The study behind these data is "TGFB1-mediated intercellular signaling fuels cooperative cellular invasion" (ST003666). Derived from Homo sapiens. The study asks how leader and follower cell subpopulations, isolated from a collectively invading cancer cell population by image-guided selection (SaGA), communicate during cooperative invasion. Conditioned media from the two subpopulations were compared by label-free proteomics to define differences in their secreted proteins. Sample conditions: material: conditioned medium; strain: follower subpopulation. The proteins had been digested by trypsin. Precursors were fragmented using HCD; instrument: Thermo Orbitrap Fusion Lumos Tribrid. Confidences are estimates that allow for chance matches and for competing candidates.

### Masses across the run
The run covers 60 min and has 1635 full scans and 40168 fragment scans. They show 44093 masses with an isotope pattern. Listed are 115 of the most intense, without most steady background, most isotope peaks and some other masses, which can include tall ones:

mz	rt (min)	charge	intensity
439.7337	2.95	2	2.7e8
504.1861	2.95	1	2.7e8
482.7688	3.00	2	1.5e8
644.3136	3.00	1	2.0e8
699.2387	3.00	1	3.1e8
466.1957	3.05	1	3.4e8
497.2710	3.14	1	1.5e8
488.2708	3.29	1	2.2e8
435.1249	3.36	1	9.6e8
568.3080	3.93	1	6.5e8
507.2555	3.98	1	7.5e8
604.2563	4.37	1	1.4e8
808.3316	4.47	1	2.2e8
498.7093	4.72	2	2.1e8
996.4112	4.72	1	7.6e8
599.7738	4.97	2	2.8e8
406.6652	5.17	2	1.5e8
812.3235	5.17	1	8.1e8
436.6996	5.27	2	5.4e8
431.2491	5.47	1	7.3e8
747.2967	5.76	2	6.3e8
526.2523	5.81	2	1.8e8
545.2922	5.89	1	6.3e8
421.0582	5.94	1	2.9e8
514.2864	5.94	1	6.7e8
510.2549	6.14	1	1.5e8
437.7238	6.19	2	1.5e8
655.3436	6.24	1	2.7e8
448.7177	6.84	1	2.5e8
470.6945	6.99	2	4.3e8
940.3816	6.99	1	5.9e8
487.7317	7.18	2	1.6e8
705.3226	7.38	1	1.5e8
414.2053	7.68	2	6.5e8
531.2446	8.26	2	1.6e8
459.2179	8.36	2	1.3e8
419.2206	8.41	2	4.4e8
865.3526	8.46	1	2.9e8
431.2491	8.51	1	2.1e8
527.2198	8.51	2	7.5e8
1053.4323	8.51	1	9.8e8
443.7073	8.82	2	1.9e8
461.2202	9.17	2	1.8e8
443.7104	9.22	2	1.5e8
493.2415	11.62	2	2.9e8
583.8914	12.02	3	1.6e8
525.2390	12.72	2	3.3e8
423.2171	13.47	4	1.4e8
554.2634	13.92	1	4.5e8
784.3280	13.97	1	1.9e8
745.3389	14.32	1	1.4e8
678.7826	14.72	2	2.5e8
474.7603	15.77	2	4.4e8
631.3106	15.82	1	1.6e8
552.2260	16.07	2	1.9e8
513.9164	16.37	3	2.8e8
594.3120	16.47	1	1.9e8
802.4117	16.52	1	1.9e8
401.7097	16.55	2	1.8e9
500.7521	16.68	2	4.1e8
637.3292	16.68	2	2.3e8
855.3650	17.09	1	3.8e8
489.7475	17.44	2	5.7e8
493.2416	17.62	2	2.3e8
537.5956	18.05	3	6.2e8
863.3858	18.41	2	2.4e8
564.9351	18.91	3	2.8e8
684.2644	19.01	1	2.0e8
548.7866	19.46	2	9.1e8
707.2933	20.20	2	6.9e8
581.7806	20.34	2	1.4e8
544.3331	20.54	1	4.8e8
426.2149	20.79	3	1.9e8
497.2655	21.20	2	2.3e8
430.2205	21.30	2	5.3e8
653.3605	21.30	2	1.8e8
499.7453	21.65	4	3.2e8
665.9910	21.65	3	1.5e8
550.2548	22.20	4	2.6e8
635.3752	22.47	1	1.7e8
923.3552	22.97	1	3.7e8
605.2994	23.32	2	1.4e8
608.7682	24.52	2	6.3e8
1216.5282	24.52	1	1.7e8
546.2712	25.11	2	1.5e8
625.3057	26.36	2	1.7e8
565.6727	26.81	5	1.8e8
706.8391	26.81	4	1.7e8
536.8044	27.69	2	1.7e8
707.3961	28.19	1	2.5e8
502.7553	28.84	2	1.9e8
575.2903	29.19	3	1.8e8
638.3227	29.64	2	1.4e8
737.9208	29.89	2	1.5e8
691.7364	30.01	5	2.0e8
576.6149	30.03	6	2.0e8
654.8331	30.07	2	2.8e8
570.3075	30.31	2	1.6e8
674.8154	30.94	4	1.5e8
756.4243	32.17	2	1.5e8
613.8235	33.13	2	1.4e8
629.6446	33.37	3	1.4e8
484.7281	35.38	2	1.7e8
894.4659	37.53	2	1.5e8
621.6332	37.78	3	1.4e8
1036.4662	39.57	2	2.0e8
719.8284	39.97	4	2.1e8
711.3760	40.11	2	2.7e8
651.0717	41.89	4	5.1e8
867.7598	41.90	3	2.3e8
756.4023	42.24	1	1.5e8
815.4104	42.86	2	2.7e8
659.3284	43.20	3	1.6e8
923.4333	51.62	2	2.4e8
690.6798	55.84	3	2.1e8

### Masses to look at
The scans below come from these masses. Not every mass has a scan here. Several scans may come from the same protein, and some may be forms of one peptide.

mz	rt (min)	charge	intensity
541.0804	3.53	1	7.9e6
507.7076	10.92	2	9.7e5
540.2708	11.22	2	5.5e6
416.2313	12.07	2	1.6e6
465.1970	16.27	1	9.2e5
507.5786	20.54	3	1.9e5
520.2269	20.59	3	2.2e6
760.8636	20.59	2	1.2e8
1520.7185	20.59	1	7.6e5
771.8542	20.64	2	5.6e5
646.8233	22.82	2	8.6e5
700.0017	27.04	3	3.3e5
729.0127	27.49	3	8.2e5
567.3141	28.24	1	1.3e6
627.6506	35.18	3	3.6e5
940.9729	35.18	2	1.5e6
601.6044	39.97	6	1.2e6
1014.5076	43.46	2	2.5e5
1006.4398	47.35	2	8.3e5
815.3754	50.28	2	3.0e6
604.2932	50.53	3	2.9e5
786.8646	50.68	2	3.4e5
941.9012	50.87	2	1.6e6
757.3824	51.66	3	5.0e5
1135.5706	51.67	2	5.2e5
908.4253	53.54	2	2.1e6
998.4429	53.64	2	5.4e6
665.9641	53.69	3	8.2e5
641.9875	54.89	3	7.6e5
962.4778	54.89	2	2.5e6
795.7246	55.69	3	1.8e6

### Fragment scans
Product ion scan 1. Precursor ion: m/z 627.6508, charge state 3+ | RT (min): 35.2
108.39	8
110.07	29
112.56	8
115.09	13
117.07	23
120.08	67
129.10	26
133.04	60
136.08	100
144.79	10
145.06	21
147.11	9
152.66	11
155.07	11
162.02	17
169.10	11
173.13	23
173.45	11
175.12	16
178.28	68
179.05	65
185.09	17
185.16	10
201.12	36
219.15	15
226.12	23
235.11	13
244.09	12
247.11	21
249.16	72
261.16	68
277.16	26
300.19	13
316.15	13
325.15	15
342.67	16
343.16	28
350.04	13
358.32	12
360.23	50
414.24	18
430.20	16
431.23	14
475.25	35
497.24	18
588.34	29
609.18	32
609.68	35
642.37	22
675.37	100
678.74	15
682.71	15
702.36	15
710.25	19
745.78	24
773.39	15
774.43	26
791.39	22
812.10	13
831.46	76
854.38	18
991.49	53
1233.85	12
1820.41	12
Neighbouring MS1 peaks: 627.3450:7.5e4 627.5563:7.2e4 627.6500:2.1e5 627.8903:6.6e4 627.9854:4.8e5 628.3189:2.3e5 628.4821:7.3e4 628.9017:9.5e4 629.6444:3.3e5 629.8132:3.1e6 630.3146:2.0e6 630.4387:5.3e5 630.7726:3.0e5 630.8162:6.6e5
Potential peptides:
1. IYTAPSSAVC(+57.02)GVSLDVGGK: 0.99
Annotation: y1 at 147.11, y3 at 261.16, y4 at 360.23, y5 at 475.25, y6 at 588.34, y7 at 675.37, y8 at 774.43, y9 at 831.46, y10 at 991.49, b2 at 277.16, b8 at 791.39, y1-H2O at 129.10, b4-H2O at 431.23, b7-H2O at 702.36, b8-H2O at 773.39, a2 at 249.16, int AP at 169.10, int SL-CO at 173.13, int PS at 185.09, int SL at 201.12, int VSL at 300.19, int SLD at 316.15, int APSS at 343.16, immonium C(cam) at 133.04, immonium Y at 136.08

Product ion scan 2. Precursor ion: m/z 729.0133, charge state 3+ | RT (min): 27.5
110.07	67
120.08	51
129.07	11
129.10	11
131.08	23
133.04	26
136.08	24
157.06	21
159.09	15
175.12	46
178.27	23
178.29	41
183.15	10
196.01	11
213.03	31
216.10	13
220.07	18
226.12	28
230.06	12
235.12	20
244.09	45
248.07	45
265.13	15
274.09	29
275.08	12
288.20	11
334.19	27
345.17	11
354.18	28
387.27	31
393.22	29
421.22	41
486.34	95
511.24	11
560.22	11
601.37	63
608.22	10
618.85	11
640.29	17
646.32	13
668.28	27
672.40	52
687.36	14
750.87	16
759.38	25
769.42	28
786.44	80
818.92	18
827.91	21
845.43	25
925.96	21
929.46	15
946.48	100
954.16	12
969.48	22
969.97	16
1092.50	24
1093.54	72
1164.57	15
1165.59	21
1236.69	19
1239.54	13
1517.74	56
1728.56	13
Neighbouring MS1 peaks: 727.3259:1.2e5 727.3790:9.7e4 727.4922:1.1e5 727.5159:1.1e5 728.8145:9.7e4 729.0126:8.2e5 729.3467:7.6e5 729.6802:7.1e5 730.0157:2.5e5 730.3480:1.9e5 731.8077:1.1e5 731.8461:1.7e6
Potential peptides:
1. SC(+57.02)SPVHPQQAFC(+57.02)NADVVIR: 0.99
Annotation: y1 at 175.12, y2 at 288.20, y3 at 387.27, y4 at 486.34, y5 at 601.37, y6 at 672.40, y7 at 786.44, y8 at 946.48, y9 at 1093.54, y10 at 1164.57, y13 at 1517.74, y13++ at 759.38, y14++ at 827.91, y16++ at 925.96, y17++ at 969.48, b2 at 248.07, b6 at 668.28, b9++ at 511.24, b10 at 1092.50, y7-NH3 at 769.42, y8-NH3 at 929.46, y13-NH3++ at 750.87, b2-H2O at 230.06, a2 at 220.07, a6 at 640.29, int PQ at 226.12, int HP at 235.12, int C(+57.02)N at 275.08, int PVH at 334.19, int PQQ at 354.18, int SPVH at 421.22, int PVHPQQ at 687.36, immonium H at 110.07, immonium F at 120.08, immonium C(cam) at 133.04

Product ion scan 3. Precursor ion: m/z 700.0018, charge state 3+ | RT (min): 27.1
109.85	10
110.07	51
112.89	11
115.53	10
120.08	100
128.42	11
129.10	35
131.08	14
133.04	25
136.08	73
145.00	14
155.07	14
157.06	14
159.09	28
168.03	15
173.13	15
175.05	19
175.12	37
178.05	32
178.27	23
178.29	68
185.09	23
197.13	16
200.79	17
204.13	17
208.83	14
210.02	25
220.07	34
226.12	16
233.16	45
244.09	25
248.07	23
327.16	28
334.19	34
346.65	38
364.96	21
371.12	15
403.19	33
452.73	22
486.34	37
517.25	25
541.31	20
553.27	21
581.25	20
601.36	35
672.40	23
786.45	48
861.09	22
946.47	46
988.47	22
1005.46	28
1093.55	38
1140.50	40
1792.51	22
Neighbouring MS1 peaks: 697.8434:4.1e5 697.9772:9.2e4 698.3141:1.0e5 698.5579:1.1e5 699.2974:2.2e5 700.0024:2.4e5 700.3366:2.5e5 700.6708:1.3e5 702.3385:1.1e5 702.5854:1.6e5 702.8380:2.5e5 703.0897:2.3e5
Against scan 2, the neutral mass is about 87.03 Da lighter. Shared peaks include scan 2's y1, y4, y5, y6, y7, y8 and y9. Moved by the same mass: scan 2's b6 to 581.25 (b5 here), b10 to 1005.46 (b9 here).
Potential peptides:
1. C(+57.02)SPVHPQQAFC(+57.02)NADVVIR: 0.99
Annotation: y1 at 175.12, y4 at 486.34, y5 at 601.36, y6 at 672.40, y7 at 786.45, y8 at 946.47, y9 at 1093.55, b2 at 248.07, b5 at 581.25, b9 at 1005.46, a1 at 133.04, a2 at 220.07, int PVH at 334.19, immonium H at 110.07, immonium F at 120.08

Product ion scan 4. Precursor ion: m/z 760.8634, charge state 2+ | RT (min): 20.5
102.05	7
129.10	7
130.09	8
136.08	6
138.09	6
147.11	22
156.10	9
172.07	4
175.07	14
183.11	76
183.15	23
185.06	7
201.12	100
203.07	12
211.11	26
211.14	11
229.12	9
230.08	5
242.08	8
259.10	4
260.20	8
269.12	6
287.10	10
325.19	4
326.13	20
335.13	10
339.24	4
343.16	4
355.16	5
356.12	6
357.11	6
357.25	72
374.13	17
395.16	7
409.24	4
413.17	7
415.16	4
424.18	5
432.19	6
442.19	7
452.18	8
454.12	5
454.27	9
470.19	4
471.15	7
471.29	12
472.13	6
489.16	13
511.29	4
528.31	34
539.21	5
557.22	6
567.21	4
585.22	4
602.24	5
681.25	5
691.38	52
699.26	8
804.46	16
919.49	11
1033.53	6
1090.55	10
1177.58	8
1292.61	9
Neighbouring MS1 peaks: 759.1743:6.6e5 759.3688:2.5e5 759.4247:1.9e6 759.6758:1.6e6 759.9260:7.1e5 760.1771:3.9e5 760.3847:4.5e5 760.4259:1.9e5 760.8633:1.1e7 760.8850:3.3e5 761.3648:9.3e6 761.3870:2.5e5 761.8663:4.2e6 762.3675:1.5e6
Potential peptides:
1. EVDSGNDIYGNPIK: 0.99
Annotation: y1 at 147.11, y2 at 260.20, y3 at 357.25, y4 at 471.29, y5 at 528.31, y6 at 691.38, y7 at 804.46, y8 at 919.49, y9 at 1033.53, y10 at 1090.55, y11 at 1177.58, y12 at 1292.61, b2 at 229.12, b6 at 602.24, y1-H2O at 129.10, y1-NH3 at 130.09, y3-H2O at 339.24, y4-NH3 at 454.27, y5-NH3 at 511.29, b2-H2O at 211.11, b3-H2O at 326.13, b4-H2O at 413.17, b5-H2O at 470.19, b6-NH3 at 585.22, b7-H2O at 699.26, a1 at 102.05, a2 at 201.12, int GN at 172.07, int DS-CO at 175.07, int PI-CO at 183.15, int DS-H2O at 185.06, int DS at 203.07, int PI at 211.14, int ND at 230.08, int SGN at 259.10, int GNP at 269.12, int GND at 287.10, int NPI at 325.19, int YGN at 335.13, int NDI at 343.16, int DSGN at 374.13, int YGNP at 432.19, immonium Y at 136.08

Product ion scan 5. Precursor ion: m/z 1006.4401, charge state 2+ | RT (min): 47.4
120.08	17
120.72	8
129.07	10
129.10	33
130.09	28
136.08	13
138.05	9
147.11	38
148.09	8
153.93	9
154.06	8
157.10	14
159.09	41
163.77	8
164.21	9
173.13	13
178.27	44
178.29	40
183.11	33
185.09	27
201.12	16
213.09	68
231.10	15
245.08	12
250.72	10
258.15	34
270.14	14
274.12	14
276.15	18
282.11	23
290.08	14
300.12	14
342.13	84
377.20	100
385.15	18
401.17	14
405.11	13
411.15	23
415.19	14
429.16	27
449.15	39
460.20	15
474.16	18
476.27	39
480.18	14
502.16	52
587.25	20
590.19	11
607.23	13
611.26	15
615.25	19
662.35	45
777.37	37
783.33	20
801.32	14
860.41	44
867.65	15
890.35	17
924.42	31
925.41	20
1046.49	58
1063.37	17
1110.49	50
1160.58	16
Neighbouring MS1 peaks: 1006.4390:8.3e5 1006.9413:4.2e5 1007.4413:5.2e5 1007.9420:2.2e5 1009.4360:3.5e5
Potential peptides:
1. ISSPDEC(+57.02)LWM(+15.99)DWVTEK: 0.99
Annotation: y1 at 147.11, y2 at 276.15, y3 at 377.20, y4 at 476.27, y5 at 662.35, y6 at 777.37, y7 at 924.42, y8 at 1110.49, b2 at 201.12, y1-H2O at 129.10, y1-NH3 at 130.09, y2-H2O at 258.15, y7-CH4SO at 860.41, y8-CH4SO at 1046.49, b2-H2O at 183.11, b3-H2O at 270.14, b6-H2O at 611.26, a2 at 173.13, int SPD-H2O at 282.11, int SPD at 300.12, int PDE at 342.13, int SPDE at 429.16, int WM(+15.99)D at 449.15, int C(+57.02)LW at 460.20, int PDEC(+57.02) at 502.16, int PDEC(+57.02)LW at 801.32, immonium W at 159.09

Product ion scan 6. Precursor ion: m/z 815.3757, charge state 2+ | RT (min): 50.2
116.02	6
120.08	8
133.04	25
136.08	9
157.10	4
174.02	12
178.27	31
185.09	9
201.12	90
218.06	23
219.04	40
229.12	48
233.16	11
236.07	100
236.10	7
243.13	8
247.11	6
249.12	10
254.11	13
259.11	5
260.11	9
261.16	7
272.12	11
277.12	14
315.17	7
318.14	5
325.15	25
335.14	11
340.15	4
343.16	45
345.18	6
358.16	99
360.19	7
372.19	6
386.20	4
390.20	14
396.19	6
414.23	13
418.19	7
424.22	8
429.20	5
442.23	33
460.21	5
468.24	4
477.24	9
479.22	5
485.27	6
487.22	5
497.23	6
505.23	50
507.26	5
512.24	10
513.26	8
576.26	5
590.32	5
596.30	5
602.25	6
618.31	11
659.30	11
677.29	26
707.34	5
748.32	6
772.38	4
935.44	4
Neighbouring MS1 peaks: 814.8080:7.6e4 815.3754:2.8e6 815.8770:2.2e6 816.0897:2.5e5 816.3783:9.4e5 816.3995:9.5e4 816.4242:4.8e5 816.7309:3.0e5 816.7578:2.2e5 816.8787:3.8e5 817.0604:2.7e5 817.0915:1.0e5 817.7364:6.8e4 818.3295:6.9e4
Potential peptides:
1. DIEFIYTAPSSAVC(+57.02)G: 0.99
Annotation: y2 at 236.07, y3 at 335.14, y7 at 677.29, y8 at 748.32, b2 at 229.12, b3 at 358.16, b4 at 505.23, b5 at 618.31, y2-H2O at 218.06, b3-H2O at 340.15, b4-H2O at 487.22, b8-H2O at 935.44, a2 at 201.12, a4 at 477.24, a5 at 590.32, int PS-CO at 157.10, int PS at 185.09, int FI-CO at 233.16, int IE at 243.13, int EF-CO at 249.12, int PSS-H2O at 254.11, int EF-H2O at 259.11, int VC(+57.02) at 260.11, int FI at 261.16, int PSS at 272.12, int EF at 277.12, int APSS at 343.16, int SSAV at 345.18, int IEF at 390.20, int PSSAV at 442.23, immonium F at 120.08, immonium C(cam) at 133.04, immonium Y at 136.08

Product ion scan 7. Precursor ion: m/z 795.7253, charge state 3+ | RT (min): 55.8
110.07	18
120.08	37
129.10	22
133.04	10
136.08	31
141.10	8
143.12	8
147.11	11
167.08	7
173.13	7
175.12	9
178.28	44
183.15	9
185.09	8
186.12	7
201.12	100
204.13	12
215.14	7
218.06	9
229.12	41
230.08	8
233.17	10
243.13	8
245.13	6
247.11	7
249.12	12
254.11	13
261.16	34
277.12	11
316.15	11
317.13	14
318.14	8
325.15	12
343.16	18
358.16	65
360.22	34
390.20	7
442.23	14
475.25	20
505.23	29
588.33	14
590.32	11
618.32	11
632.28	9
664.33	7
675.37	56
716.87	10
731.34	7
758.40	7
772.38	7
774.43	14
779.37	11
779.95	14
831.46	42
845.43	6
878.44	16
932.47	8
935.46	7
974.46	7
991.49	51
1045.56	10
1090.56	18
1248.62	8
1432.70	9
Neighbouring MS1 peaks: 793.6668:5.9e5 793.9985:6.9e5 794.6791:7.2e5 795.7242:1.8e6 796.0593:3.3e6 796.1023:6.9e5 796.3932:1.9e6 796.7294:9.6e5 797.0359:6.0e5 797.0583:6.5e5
Against scan 1, the neutral mass is about 504.22 Da heavier. Shared peaks include scan 1's y3, y4, y5, y6, y7, y8, y9 and y10.
Potential peptides:
1. DIEFIYTAPSSAVC(+57.02)GVSLDVGGK: 0.99
Annotation: y1 at 147.11, y2 at 204.13, y3 at 261.16, y4 at 360.22, y5 at 475.25, y6 at 588.33, y7 at 675.37, y8 at 774.43, y9 at 831.46, y10 at 991.49, y11 at 1090.56, y13 at 1248.62, y15 at 1432.70, y15++ at 716.87, b2 at 229.12, b3 at 358.16, b4 at 505.23, b5 at 618.32, y1-H2O at 129.10, y2-H2O at 186.12, y10-NH3 at 974.46, y19-NH3++ at 932.47, b8-H2O at 935.46, a2 at 201.12, a5 at 590.32, int PS-H2O at 167.08, int PS at 185.09, int IE-CO at 215.14, int C(+57.02)G at 218.06, int IE at 243.13, int EF-CO at 249.12, int EF at 277.12, int SLD at 316.15, int VC(+57.02)G at 317.13, int APSS at 343.16, int PSSAV at 442.23, immonium F at 120.08, immonium C(cam) at 133.04, immonium Y at 136.08

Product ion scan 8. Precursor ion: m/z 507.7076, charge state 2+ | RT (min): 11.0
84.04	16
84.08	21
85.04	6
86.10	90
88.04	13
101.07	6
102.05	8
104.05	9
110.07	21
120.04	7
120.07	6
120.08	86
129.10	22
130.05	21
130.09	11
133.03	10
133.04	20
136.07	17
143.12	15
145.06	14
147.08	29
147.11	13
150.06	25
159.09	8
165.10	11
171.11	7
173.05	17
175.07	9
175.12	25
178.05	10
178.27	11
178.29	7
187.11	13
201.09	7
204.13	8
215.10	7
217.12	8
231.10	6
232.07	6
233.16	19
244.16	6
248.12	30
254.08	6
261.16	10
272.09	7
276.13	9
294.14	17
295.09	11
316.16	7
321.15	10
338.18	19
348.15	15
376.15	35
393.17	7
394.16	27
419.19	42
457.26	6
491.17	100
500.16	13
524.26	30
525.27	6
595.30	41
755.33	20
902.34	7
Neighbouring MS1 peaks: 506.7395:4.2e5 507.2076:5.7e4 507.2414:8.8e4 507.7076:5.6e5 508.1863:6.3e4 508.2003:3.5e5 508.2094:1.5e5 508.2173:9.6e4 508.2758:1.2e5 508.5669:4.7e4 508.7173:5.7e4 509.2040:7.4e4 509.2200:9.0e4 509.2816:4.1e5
Potential peptides:
1. DGSC(+57.02)AWYR: 0.99
Annotation: y1 at 175.12, y2 at 338.18, y3 at 524.26, y4 at 595.30, y5 at 755.33, b2 at 173.05, y2-NH3 at 321.15, a1 at 88.04, a2 at 145.06, immonium C(cam) at 133.04, immonium Y at 136.07, immonium W at 159.09

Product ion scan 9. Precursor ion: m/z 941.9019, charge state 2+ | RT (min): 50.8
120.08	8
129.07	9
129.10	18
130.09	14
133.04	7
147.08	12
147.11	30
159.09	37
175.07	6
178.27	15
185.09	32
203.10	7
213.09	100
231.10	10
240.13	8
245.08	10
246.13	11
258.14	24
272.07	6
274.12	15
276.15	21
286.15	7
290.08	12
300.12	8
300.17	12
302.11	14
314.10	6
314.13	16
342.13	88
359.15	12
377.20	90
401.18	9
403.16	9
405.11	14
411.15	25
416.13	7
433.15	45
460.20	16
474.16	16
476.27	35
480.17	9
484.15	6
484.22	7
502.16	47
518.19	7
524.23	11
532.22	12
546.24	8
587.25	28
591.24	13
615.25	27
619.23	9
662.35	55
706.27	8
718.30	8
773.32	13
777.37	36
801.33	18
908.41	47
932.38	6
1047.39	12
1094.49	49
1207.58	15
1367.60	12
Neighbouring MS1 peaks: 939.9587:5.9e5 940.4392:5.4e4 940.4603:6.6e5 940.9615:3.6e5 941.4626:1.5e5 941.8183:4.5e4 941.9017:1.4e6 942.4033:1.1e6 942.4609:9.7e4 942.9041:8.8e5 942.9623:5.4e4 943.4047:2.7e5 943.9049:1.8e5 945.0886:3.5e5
Against scan 5, this peptide measures about 129.08 Da lighter. Recurring here: scan 5's y1, y2, y3, y4, y5 and y6.
Potential peptides:
1. SSPDEC(+57.02)LWMDWVTEK: 0.99
Annotation: y1 at 147.11, y2 at 276.15, y3 at 377.20, y4 at 476.27, y5 at 662.35, y6 at 777.37, y7 at 908.41, y8 at 1094.49, y9 at 1207.58, y10 at 1367.60, b2 at 175.07, y1-H2O at 129.10, y1-NH3 at 130.09, y2-H2O at 258.14, a2 at 147.08, int SPD at 300.12, int PDE at 342.13, int DWV at 401.18, int EC(+57.02)L at 403.16, int DEC(+57.02) at 405.11, int WMD at 433.15, int C(+57.02)LW at 460.20, int PDEC(+57.02) at 502.16, int DEC(+57.02)L at 518.19, int MDWV at 532.22, int LWMD at 546.24, int C(+57.02)LWM at 591.24, int PDEC(+57.02)L at 615.25, int WMDW at 619.23, int PDEC(+57.02)LW at 801.33, immonium C(cam) at 133.04, immonium W at 159.09

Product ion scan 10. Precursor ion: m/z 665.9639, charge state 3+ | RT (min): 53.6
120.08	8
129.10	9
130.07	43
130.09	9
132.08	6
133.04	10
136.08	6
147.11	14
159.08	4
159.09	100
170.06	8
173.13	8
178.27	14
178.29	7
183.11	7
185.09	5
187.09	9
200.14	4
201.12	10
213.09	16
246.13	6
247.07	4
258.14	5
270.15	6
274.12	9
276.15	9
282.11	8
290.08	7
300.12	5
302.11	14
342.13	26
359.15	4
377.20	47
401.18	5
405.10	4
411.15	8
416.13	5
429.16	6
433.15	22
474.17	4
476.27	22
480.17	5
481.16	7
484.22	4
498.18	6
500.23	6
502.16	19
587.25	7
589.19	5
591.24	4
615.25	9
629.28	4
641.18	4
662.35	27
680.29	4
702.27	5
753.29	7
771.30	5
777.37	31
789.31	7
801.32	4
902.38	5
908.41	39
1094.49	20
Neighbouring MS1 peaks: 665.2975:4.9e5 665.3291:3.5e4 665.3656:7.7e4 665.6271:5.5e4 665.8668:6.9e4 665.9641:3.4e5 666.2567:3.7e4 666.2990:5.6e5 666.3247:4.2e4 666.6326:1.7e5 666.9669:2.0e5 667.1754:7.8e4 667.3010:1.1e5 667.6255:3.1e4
Relative to scan 5, this peptide measures about 16.00 Da lighter. Shared peaks include that scan's b2, y1, y2, y3, y4, y5 and y6. Shifted by that mass: scan 5's y7 to 908.41, y8 to 1094.49.
Potential peptides:
1. ISSPDEC(+57.02)LWMDWVTEK: 0.99
Annotation: y1 at 147.11, y2 at 276.15, y3 at 377.20, y4 at 476.27, y5 at 662.35, y6 at 777.37, y7 at 908.41, y8 at 1094.49, b2 at 201.12, b5 at 500.23, b7 at 789.31, b8 at 902.38, y1-H2O at 129.10, y1-NH3 at 130.09, y2-H2O at 258.14, b2-H2O at 183.11, b3-H2O at 270.15, b7-H2O at 771.30, a2 at 173.13, int SP at 185.09, int PD at 213.09, int C(+57.02)L-CO at 246.13, int MD at 247.07, int C(+57.02)L at 274.12, int SPD-H2O at 282.11, int EC(+57.02) at 290.08, int SPD at 300.12, int DW at 302.11, int PDE at 342.13, int DEC(+57.02) at 405.10, int WMD at 433.15, int PDEC(+57.02) at 502.16, int C(+57.02)LWM at 591.24, int PDEC(+57.02)L at 615.25, int PDEC(+57.02)LW at 801.32, immonium C(cam) at 133.04, immonium W at 159.09

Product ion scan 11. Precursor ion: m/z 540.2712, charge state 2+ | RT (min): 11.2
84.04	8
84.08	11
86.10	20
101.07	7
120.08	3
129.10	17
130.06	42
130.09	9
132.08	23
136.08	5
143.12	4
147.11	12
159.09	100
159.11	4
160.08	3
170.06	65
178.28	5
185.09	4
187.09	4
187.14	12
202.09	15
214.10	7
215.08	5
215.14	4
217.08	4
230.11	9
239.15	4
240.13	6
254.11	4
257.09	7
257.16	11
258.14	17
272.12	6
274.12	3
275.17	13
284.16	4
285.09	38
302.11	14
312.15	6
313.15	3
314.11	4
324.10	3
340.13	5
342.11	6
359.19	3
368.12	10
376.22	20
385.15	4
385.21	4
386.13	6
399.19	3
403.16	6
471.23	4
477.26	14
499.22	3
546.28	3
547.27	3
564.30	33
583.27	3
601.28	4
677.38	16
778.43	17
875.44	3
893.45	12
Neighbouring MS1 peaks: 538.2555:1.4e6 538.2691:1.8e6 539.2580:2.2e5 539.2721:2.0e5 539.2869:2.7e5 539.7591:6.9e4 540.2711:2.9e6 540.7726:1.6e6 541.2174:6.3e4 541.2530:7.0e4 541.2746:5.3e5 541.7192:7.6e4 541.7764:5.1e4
Potential peptides:
1. WDTLSTTQK: 0.99
Annotation: y1 at 147.11, y2 at 275.17, y3 at 376.22, y4 at 477.26, y5 at 564.30, y6 at 677.38, y7 at 778.43, y8 at 893.45, b2 at 302.11, b3 at 403.16, y1-H2O at 129.10, y1-NH3 at 130.09, y2-H2O at 257.16, y2-NH3 at 258.14, y3-NH3 at 359.19, y5-H2O at 546.28, y5-NH3 at 547.27, y8-H2O at 875.44, b3-H2O at 385.15, a2 at 274.12, int TL-CO at 187.14, int TL at 215.14, int DT at 217.08, int TQ at 230.11, immonium Q-NH3 at 84.04, immonium K-NH3 at 84.08, immonium L/I at 86.10, immonium Q at 101.07, immonium W at 159.09

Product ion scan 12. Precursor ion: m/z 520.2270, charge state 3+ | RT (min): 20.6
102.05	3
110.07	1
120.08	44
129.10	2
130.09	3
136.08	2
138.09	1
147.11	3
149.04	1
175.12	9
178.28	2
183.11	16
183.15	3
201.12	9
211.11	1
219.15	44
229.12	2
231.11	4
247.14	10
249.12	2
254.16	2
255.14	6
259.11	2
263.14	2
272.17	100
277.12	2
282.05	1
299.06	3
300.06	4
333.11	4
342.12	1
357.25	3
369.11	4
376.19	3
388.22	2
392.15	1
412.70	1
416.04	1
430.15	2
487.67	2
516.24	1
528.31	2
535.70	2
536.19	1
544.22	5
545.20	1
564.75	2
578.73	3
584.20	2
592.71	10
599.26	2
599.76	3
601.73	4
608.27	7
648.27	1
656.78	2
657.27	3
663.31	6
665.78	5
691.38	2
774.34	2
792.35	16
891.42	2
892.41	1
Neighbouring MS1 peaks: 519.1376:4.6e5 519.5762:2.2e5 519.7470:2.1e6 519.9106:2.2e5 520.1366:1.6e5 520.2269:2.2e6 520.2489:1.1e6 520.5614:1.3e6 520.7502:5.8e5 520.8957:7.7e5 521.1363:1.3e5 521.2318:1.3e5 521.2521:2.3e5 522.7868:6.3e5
Potential peptides:
1. EVDSGNDIYGNPIK plus a calcium ion in place of two protons (+37.947 Da), site not determined: 0.40
Annotation: y1 at 147.11, y3 at 357.25, y5 at 528.31, y6 at 691.38, y10++ at 564.75, y11++ at 608.27, y12++ at 665.78, b2 at 229.12, y1-H2O at 129.10, y1-NH3 at 130.09, y11-H2O++ at 599.26, y11-NH3++ at 599.76, y12-H2O++ at 656.78, y12-NH3++ at 657.27, b2-H2O at 211.11, a1 at 102.05, a2 at 201.12, immonium Y at 136.08

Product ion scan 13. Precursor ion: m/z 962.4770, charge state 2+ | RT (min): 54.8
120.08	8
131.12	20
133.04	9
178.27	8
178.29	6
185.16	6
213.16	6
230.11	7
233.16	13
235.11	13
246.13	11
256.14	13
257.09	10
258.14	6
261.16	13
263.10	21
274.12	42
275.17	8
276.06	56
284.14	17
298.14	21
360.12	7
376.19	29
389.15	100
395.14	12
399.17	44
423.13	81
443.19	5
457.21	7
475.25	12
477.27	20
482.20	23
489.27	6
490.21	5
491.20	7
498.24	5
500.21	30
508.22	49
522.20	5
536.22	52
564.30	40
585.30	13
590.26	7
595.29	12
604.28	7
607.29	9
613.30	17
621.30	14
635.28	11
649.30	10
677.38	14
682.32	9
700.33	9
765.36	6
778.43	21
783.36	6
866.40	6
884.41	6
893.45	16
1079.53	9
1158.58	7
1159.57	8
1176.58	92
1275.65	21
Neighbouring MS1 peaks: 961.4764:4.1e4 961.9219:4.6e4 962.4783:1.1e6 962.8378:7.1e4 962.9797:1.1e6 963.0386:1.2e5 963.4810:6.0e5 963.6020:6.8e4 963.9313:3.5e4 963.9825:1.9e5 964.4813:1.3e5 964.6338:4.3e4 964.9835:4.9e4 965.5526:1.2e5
Against scan 11, this peptide measures about 844.41 Da heavier. Recurring here: scan 11's y2, y4, y5, y6, y7 and y8.
Potential peptides:
1. LC(+57.02)DFIVPWDTLSTTQK: 0.99
Annotation: y2 at 275.17, y4 at 477.27, y5 at 564.30, y6 at 677.38, y7 at 778.43, y8 at 893.45, y9 at 1079.53, y10 at 1176.58, y11 at 1275.65, b2 at 274.12, b3 at 389.15, b4 at 536.22, b5 at 649.30, y2-NH3 at 258.14, y10-H2O at 1158.58, a2 at 246.13, a4 at 508.22, a5 at 621.30, int IV-CO at 185.16, int IV at 213.16, int TQ at 230.11, int FI-CO at 233.16, int DF-CO at 235.11, int PW-CO at 256.14, int FI at 261.16, int DF at 263.10, int C(+57.02)D at 276.06, int PW at 284.14, int DFI at 376.19, int PWD at 399.17, int C(+57.02)DF at 423.13, int DFIV at 475.25, int VPWD at 498.24, int PWDT at 500.21, int PWDTL at 613.30, int PWDTLS at 700.33, immonium F at 120.08, immonium C(cam) at 133.04, y10-H2O isotope at 1159.57

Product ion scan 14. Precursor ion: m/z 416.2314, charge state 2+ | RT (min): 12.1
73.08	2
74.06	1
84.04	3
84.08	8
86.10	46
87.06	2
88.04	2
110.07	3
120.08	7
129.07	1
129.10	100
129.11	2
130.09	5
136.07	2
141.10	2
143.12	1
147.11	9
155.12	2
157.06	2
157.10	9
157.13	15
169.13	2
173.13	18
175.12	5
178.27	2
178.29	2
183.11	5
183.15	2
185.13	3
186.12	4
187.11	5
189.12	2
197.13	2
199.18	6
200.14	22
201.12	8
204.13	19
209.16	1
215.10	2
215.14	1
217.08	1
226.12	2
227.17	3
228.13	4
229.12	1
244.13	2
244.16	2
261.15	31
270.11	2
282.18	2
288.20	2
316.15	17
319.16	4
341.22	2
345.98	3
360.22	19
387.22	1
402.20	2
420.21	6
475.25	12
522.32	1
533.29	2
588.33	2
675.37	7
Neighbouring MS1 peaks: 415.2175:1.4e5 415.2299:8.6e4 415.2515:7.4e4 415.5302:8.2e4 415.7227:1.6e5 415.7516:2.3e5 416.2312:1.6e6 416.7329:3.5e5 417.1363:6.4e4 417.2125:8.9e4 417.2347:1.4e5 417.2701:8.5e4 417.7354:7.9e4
Against scan 1, this peptide measures about 1049.48 Da lighter. Recurring here: scan 1's y1, y3, y4, y5, y6 and y7.
Potential peptides:
1. GVSLDVGGK: 0.99
Annotation: y1 at 147.11, y2 at 204.13, y3 at 261.15, y4 at 360.22, y5 at 475.25, y6 at 588.33, y7 at 675.37, b2 at 157.10, b3 at 244.13, y1-NH3 at 130.09, y2-H2O at 186.12, y2-NH3 at 187.11, b3-H2O at 226.12, a2 at 129.10, int SL-CO at 173.13, int SL-H2O at 183.11, int SL at 201.12, int DV at 215.10, int LD at 229.12, int SLD at 316.15, immonium K-NH3 at 84.08, immonium L/I at 86.10, immonium D at 88.04

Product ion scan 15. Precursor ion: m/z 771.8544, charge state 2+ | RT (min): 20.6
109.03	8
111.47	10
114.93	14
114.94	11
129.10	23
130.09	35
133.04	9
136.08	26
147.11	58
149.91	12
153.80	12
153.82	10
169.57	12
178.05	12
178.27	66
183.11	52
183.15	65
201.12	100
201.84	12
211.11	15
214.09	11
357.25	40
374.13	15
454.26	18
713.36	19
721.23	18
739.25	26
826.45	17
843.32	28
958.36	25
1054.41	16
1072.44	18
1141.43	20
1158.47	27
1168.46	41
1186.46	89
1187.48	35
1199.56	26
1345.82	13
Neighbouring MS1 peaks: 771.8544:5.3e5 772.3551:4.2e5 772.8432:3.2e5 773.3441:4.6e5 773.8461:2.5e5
Potential peptides:
1. EVDSGNDIYGNPIK with a sodium ion in place of a proton (+21.982 Da) (unlocalised): 0.40
Annotation: y1 at 147.11, y3 at 357.25, y11 at 1199.56, b7 at 739.25, b11 at 1186.46, y1-H2O at 129.10, y1-NH3 at 130.09, y4-NH3 at 454.26, b2-H2O at 211.11, b10-H2O at 1054.41, b11-H2O at 1168.46, a2 at 201.12, a11 at 1158.47, int DSGN at 374.13, immonium Y at 136.08

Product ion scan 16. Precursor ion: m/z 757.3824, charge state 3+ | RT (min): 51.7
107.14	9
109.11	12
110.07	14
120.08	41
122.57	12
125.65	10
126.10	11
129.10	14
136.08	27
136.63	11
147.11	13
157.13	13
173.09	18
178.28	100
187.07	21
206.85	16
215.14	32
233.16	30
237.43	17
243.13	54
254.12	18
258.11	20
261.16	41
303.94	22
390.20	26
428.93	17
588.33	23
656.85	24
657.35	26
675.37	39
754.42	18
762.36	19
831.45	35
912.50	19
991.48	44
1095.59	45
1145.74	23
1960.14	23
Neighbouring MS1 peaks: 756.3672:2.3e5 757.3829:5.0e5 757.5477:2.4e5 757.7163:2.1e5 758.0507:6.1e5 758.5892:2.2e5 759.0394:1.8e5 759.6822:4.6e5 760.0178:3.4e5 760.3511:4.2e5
Against scan 7, the neutral mass is about 115.03 Da lighter. Shared peaks include scan 7's y1, y3, y6, y7, y9 and y10. Shifted by that mass: scan 7's b3 to 243.13 (b2 here), b4 to 390.20 (b3 here).
Potential peptides:
1. IEFIYTAPSSAVC(+57.02)GVSLDVGGK: 0.90
Annotation: y1 at 147.11, y3 at 261.16, y6 at 588.33, y7 at 675.37, y9 at 831.45, y10 at 991.48, b2 at 243.13, b3 at 390.20, y1-H2O at 129.10, y3-NH3++ at 122.57, y7-H2O at 657.35, a2 at 215.14, int TA at 173.09, immonium F at 120.08, immonium Y at 136.08

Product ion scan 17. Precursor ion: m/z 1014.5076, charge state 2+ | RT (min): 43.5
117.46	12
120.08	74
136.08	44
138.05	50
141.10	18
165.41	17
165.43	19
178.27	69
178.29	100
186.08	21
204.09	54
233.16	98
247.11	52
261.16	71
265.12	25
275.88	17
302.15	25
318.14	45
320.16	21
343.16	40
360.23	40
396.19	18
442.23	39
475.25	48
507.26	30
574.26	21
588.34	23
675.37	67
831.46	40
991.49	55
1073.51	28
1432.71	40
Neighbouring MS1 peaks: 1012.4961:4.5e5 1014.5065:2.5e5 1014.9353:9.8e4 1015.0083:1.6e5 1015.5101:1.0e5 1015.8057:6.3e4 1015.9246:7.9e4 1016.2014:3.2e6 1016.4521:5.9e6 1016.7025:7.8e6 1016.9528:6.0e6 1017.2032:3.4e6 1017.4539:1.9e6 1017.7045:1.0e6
Compared with scan 1, the neutral mass is about 147.07 Da heavier. Shared peaks include that scan's y4, y5, y6, y7, y9 and y10.
Potential peptides:
1. FIYTAPSSAVC(+57.02)GVSLDVGGK: 0.90
Annotation: y4 at 360.23, y5 at 475.25, y6 at 588.34, y7 at 675.37, y9 at 831.46, y10 at 991.49, y15 at 1432.71, b2 at 261.16, b4-H2O at 507.26, a2 at 233.16, int YT-H2O at 247.11, int YT at 265.12, int APSS at 343.16, int PSSAV at 442.23, immonium F at 120.08, immonium Y at 136.08

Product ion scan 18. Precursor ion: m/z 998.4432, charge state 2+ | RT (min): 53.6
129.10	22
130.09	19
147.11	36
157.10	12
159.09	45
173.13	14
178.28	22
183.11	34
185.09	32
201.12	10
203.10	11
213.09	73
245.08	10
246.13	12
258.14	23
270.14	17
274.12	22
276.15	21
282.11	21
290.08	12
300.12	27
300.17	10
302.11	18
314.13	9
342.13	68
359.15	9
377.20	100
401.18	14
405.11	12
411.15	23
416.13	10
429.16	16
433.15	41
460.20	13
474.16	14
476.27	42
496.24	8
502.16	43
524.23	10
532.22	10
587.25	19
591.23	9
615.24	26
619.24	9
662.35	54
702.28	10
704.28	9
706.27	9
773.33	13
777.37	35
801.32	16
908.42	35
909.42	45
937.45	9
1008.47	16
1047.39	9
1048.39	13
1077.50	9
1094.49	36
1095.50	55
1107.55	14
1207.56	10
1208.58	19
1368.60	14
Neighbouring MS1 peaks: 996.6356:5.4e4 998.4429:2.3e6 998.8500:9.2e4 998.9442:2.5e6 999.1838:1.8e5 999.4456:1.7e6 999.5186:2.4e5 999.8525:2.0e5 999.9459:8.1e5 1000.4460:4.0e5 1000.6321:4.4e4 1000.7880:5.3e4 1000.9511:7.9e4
The same neutral mass as scan 10, at another charge and at about the same time. The peaks in common include scan 10's y1, y2, y3, y4, y5, y6, y7 and y8.
Potential peptides:
1. ISSPDEC(+57.02)LWMDWVTEK: 0.99
Annotation: y1 at 147.11, y2 at 276.15, y3 at 377.20, y4 at 476.27, y5 at 662.35, y6 at 777.37, y7 at 908.42, y8 at 1094.49, b2 at 201.12, y1-H2O at 129.10, y1-NH3 at 130.09, y2-H2O at 258.14, b2-H2O at 183.11, b3-H2O at 270.14, a2 at 173.13, int SPD-H2O at 282.11, int SPD at 300.12, int PDE at 342.13, int DEC(+57.02) at 405.11, int SPDE at 429.16, int WMD at 433.15, int C(+57.02)LW at 460.20, int PDEC(+57.02) at 502.16, int MDWV at 532.22, int PDEC(+57.02)L at 615.24, int WMDW at 619.24, int PDEC(+57.02)LW at 801.32, immonium W at 159.09

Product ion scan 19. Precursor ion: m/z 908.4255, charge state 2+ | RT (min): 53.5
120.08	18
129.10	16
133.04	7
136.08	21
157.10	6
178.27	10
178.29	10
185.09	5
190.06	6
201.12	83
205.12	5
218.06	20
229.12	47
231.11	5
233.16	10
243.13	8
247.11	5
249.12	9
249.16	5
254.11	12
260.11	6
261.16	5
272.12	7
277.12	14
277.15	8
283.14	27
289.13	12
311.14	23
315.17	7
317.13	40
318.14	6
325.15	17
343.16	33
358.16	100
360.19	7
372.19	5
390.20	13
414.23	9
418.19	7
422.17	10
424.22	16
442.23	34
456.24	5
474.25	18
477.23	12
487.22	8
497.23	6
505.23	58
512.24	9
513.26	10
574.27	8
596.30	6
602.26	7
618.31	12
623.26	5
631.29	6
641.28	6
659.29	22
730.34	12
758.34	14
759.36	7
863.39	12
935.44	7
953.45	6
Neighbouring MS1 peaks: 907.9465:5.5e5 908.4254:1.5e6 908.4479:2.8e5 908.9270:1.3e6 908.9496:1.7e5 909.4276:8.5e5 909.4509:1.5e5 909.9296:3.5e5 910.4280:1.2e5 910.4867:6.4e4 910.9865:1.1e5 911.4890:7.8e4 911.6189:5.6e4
Compared with scan 6, this peptide measures about 186.10 Da heavier. Shared peaks include that scan's b2, b3, b4 and b5. Moved by the same mass: that scan's y2 to 422.17 (y4 here), y7 to 863.39 (y9 here).
Potential peptides:
1. DIEFIYTAPSSAVC(+57.02)GVS: 0.85
Annotation: y2 at 205.12, y4 at 422.17, y9 at 863.39, b2 at 229.12, b3 at 358.16, b4 at 505.23, b5 at 618.31, b8 at 953.45, y6-H2O at 574.27, b4-H2O at 487.22, b8-H2O at 935.44, a2 at 201.12, a4 at 477.23, int GV-CO at 129.10, int GV at 157.10, int PS at 185.09, int C(+57.02)G-CO at 190.06, int C(+57.02)G at 218.06, int FI-CO at 233.16, int IE at 243.13, int EF-CO at 249.12, int IY-CO at 249.16, int PSS-H2O at 254.11, int VC(+57.02) at 260.11, int FI at 261.16, int PSS at 272.12, int EF at 277.12, int IY at 277.15, int VC(+57.02)G at 317.13, int APSS at 343.16, int IEF-H2O at 372.19, int IEF at 390.20, int FIY at 424.22, int PSSAV at 442.23, int PSSAVC(+57.02) at 602.26, immonium F at 120.08, immonium C(cam) at 133.04, immonium Y at 136.08

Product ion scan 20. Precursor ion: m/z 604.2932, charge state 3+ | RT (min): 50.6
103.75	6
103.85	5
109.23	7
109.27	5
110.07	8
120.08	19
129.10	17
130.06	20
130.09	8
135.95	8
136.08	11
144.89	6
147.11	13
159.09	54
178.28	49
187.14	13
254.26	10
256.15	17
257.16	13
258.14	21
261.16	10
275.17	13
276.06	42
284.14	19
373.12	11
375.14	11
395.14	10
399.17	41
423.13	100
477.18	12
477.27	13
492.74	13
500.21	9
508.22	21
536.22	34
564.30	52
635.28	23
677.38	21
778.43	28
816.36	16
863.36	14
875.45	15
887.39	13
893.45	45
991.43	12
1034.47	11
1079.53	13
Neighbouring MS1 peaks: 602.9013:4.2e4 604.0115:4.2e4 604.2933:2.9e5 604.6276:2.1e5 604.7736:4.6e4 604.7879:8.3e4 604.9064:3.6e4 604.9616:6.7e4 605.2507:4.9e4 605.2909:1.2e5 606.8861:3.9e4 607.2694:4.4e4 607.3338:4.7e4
Against scan 13, the neutral mass is about 113.08 Da lighter. Shared peaks include that scan's y2, y4, y5, y6, y7, y8 and y9. Shifted by that mass: scan 13's b3 to 276.06 (b2 here), b4 to 423.13 (b3 here), b5 to 536.22 (b4 here).
Potential peptides:
1. C(+57.02)DFIVPWDTLSTTQK: 0.99
Annotation: y1 at 147.11, y2 at 275.17, y4 at 477.27, y5 at 564.30, y6 at 677.38, y7 at 778.43, y8 at 893.45, y9 at 1079.53, b2 at 276.06, b3 at 423.13, b4 at 536.22, b5 at 635.28, y1-H2O at 129.10, y1-NH3 at 130.09, y2-NH3 at 258.14, y8-H2O at 875.45, a3 at 395.14, a4 at 508.22, int PW-CO at 256.15, int FI at 261.16, int PW at 284.14, int PWD at 399.17, int PWDT at 500.21, immonium F at 120.08, immonium W at 159.09

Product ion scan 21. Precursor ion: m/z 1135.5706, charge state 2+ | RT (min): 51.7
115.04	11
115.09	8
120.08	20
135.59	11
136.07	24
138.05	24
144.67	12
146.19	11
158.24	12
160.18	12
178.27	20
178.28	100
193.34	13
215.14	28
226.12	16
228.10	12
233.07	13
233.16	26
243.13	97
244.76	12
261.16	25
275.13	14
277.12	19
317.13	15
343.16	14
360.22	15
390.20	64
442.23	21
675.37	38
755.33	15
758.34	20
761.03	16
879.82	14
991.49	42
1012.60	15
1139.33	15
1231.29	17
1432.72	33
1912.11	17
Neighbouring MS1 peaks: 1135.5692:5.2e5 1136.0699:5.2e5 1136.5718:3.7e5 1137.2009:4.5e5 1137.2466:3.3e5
The same neutral mass as scan 16, at another charge and at about the same time. The peaks in common include that scan's b2, b3, y3, y7 and y10.
Potential peptides:
1. IEFIYTAPSSAVC(+57.02)GVSLDVGGK: 0.90
Annotation: y3 at 261.16, y4 at 360.22, y7 at 675.37, y10 at 991.49, y15 at 1432.72, b2 at 243.13, b3 at 390.20, a2 at 215.14, int EF at 277.12, int VC(+57.02)G at 317.13, int PSSAV at 442.23, immonium F at 120.08, immonium Y at 136.07

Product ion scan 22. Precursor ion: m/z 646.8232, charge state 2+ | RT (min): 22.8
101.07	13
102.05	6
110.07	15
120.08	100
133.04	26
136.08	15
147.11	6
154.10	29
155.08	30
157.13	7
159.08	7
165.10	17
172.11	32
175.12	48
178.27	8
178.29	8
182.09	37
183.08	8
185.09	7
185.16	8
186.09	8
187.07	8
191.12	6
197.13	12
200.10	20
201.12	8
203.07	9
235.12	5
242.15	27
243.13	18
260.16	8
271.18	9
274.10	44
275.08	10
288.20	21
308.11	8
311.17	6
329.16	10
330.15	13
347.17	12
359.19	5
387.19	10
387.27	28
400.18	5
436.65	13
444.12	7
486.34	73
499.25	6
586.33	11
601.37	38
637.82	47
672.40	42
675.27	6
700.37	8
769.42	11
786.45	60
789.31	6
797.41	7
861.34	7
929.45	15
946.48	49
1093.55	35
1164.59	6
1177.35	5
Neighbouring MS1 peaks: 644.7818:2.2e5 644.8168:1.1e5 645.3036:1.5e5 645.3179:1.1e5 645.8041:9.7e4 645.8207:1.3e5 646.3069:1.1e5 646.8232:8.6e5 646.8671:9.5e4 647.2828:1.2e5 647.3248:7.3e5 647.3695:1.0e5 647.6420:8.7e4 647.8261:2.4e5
Against scan 3, the neutral mass is about 805.35 Da lighter. Recurring here: that scan's y1, y4, y5, y6, y7, y8 and y9. Shifted by that mass: scan 3's b9 to 200.10 (b2 here).
Potential peptides:
1. QAFC(+57.02)NADVVIR: 0.99
Annotation: y1 at 175.12, y2 at 288.20, y3 at 387.27, y4 at 486.34, y5 at 601.37, y6 at 672.40, y7 at 786.45, y8 at 946.48, y9 at 1093.55, y10 at 1164.59, b2 at 200.10, b3 at 347.17, y2-NH3 at 271.18, y7-NH3 at 769.42, y8-NH3 at 929.45, b2-H2O at 182.09, b2-NH3 at 183.08, b3-H2O at 329.16, b3-NH3 at 330.15, b7-H2O at 789.31, a1 at 101.07, a2 at 172.11, precursor-H2O++ at 637.82, int AD-CO at 159.08, int NA at 186.09, int AD at 187.07, int C(+57.02)N at 275.08, int FC(+57.02) at 308.11, int NADV at 400.18, immonium F at 120.08, immonium C(cam) at 133.04

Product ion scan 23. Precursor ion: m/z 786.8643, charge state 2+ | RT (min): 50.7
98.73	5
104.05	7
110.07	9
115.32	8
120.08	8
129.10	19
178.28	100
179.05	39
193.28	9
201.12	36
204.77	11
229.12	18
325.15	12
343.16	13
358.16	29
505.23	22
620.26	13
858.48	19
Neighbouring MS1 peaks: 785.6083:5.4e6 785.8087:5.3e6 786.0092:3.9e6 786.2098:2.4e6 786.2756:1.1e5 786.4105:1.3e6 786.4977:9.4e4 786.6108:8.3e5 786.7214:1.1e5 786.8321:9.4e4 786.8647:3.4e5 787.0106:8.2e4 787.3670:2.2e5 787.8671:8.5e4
Compared with scan 6, the neutral mass is about 57.02 Da lighter. Recurring here: that scan's b2, b3 and b4. Moved by the same mass: scan 6's y2 to 179.05 (y1 here), y7 to 620.26 (y6 here).
Potential peptides:
1. DIEFIYTAPSSAVC(+57.02): 0.90
Annotation: y1 at 179.05, y6 at 620.26, b2 at 229.12, b3 at 358.16, b4 at 505.23, a2 at 201.12, immonium F at 120.08

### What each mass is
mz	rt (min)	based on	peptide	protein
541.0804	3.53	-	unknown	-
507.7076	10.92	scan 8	DGSC(+57.02)AWYR	TIMP2
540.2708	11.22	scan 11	WDTLSTTQK	TIMP2
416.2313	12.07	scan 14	GVSLDVGGK	TIMP2
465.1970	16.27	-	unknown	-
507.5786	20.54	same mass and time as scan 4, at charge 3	EVDSGNDIYGNPIK	TIMP2
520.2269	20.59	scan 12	EVDSGNDIYGNPIK with a calcium ion in place of two protons (+37.947 Da); the site is not settled (only a guess)	TIMP2, if the peptide is right
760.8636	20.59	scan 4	EVDSGNDIYGNPIK	TIMP2
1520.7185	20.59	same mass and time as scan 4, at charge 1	EVDSGNDIYGNPIK	TIMP2
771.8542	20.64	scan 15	EVDSGNDIYGNPIK with a sodium ion in place of a proton (+21.982 Da); the site is not settled (only a guess)	TIMP2, if the peptide is right
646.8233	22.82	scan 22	QAFC(+57.02)NADVVIR	TIMP2
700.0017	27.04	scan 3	C(+57.02)SPVHPQQAFC(+57.02)NADVVIR	TIMP2
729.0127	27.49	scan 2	SC(+57.02)SPVHPQQAFC(+57.02)NADVVIR	TIMP2
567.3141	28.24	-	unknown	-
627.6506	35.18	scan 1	IYTAPSSAVC(+57.02)GVSLDVGGK	TIMP2
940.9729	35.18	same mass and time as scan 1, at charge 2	IYTAPSSAVC(+57.02)GVSLDVGGK	TIMP2
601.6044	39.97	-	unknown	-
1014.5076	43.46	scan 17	FIYTAPSSAVC(+57.02)GVSLDVGGK	TIMP2
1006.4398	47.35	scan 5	ISSPDEC(+57.02)LWM(+15.99)DWVTEK	TIMP2
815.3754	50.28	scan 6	DIEFIYTAPSSAVC(+57.02)G	TIMP2
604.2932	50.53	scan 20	C(+57.02)DFIVPWDTLSTTQK	TIMP2
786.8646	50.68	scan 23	DIEFIYTAPSSAVC(+57.02)	TIMP2
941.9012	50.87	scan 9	SSPDEC(+57.02)LWMDWVTEK	TIMP2
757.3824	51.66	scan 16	IEFIYTAPSSAVC(+57.02)GVSLDVGGK	TIMP2
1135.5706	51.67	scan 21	IEFIYTAPSSAVC(+57.02)GVSLDVGGK	TIMP2
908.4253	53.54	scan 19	DIEFIYTAPSSAVC(+57.02)GVS	TIMP2
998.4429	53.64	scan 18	ISSPDEC(+57.02)LWMDWVTEK	TIMP2
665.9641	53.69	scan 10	ISSPDEC(+57.02)LWMDWVTEK	TIMP2
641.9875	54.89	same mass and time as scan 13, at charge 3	LC(+57.02)DFIVPWDTLSTTQK	TIMP2
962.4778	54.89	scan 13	LC(+57.02)DFIVPWDTLSTTQK	TIMP2
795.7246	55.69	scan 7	DIEFIYTAPSSAVC(+57.02)GVSLDVGGK	TIMP2

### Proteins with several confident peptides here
- Scans 1, 2, 3, 4, 5, 6, 7, 8, 9, 10, 11, 13, 14, 16, 17, 18, 19, 20, 21, 22 and 23: 18 peptides of Metalloproteinase inhibitor 2 (TIMP2, P16035). These scans cover residues 28-46, 54-67, 85-107, 126-141, 166-181 and 198-205 of its 220 residues. Scans 12 and 15 may belong here too.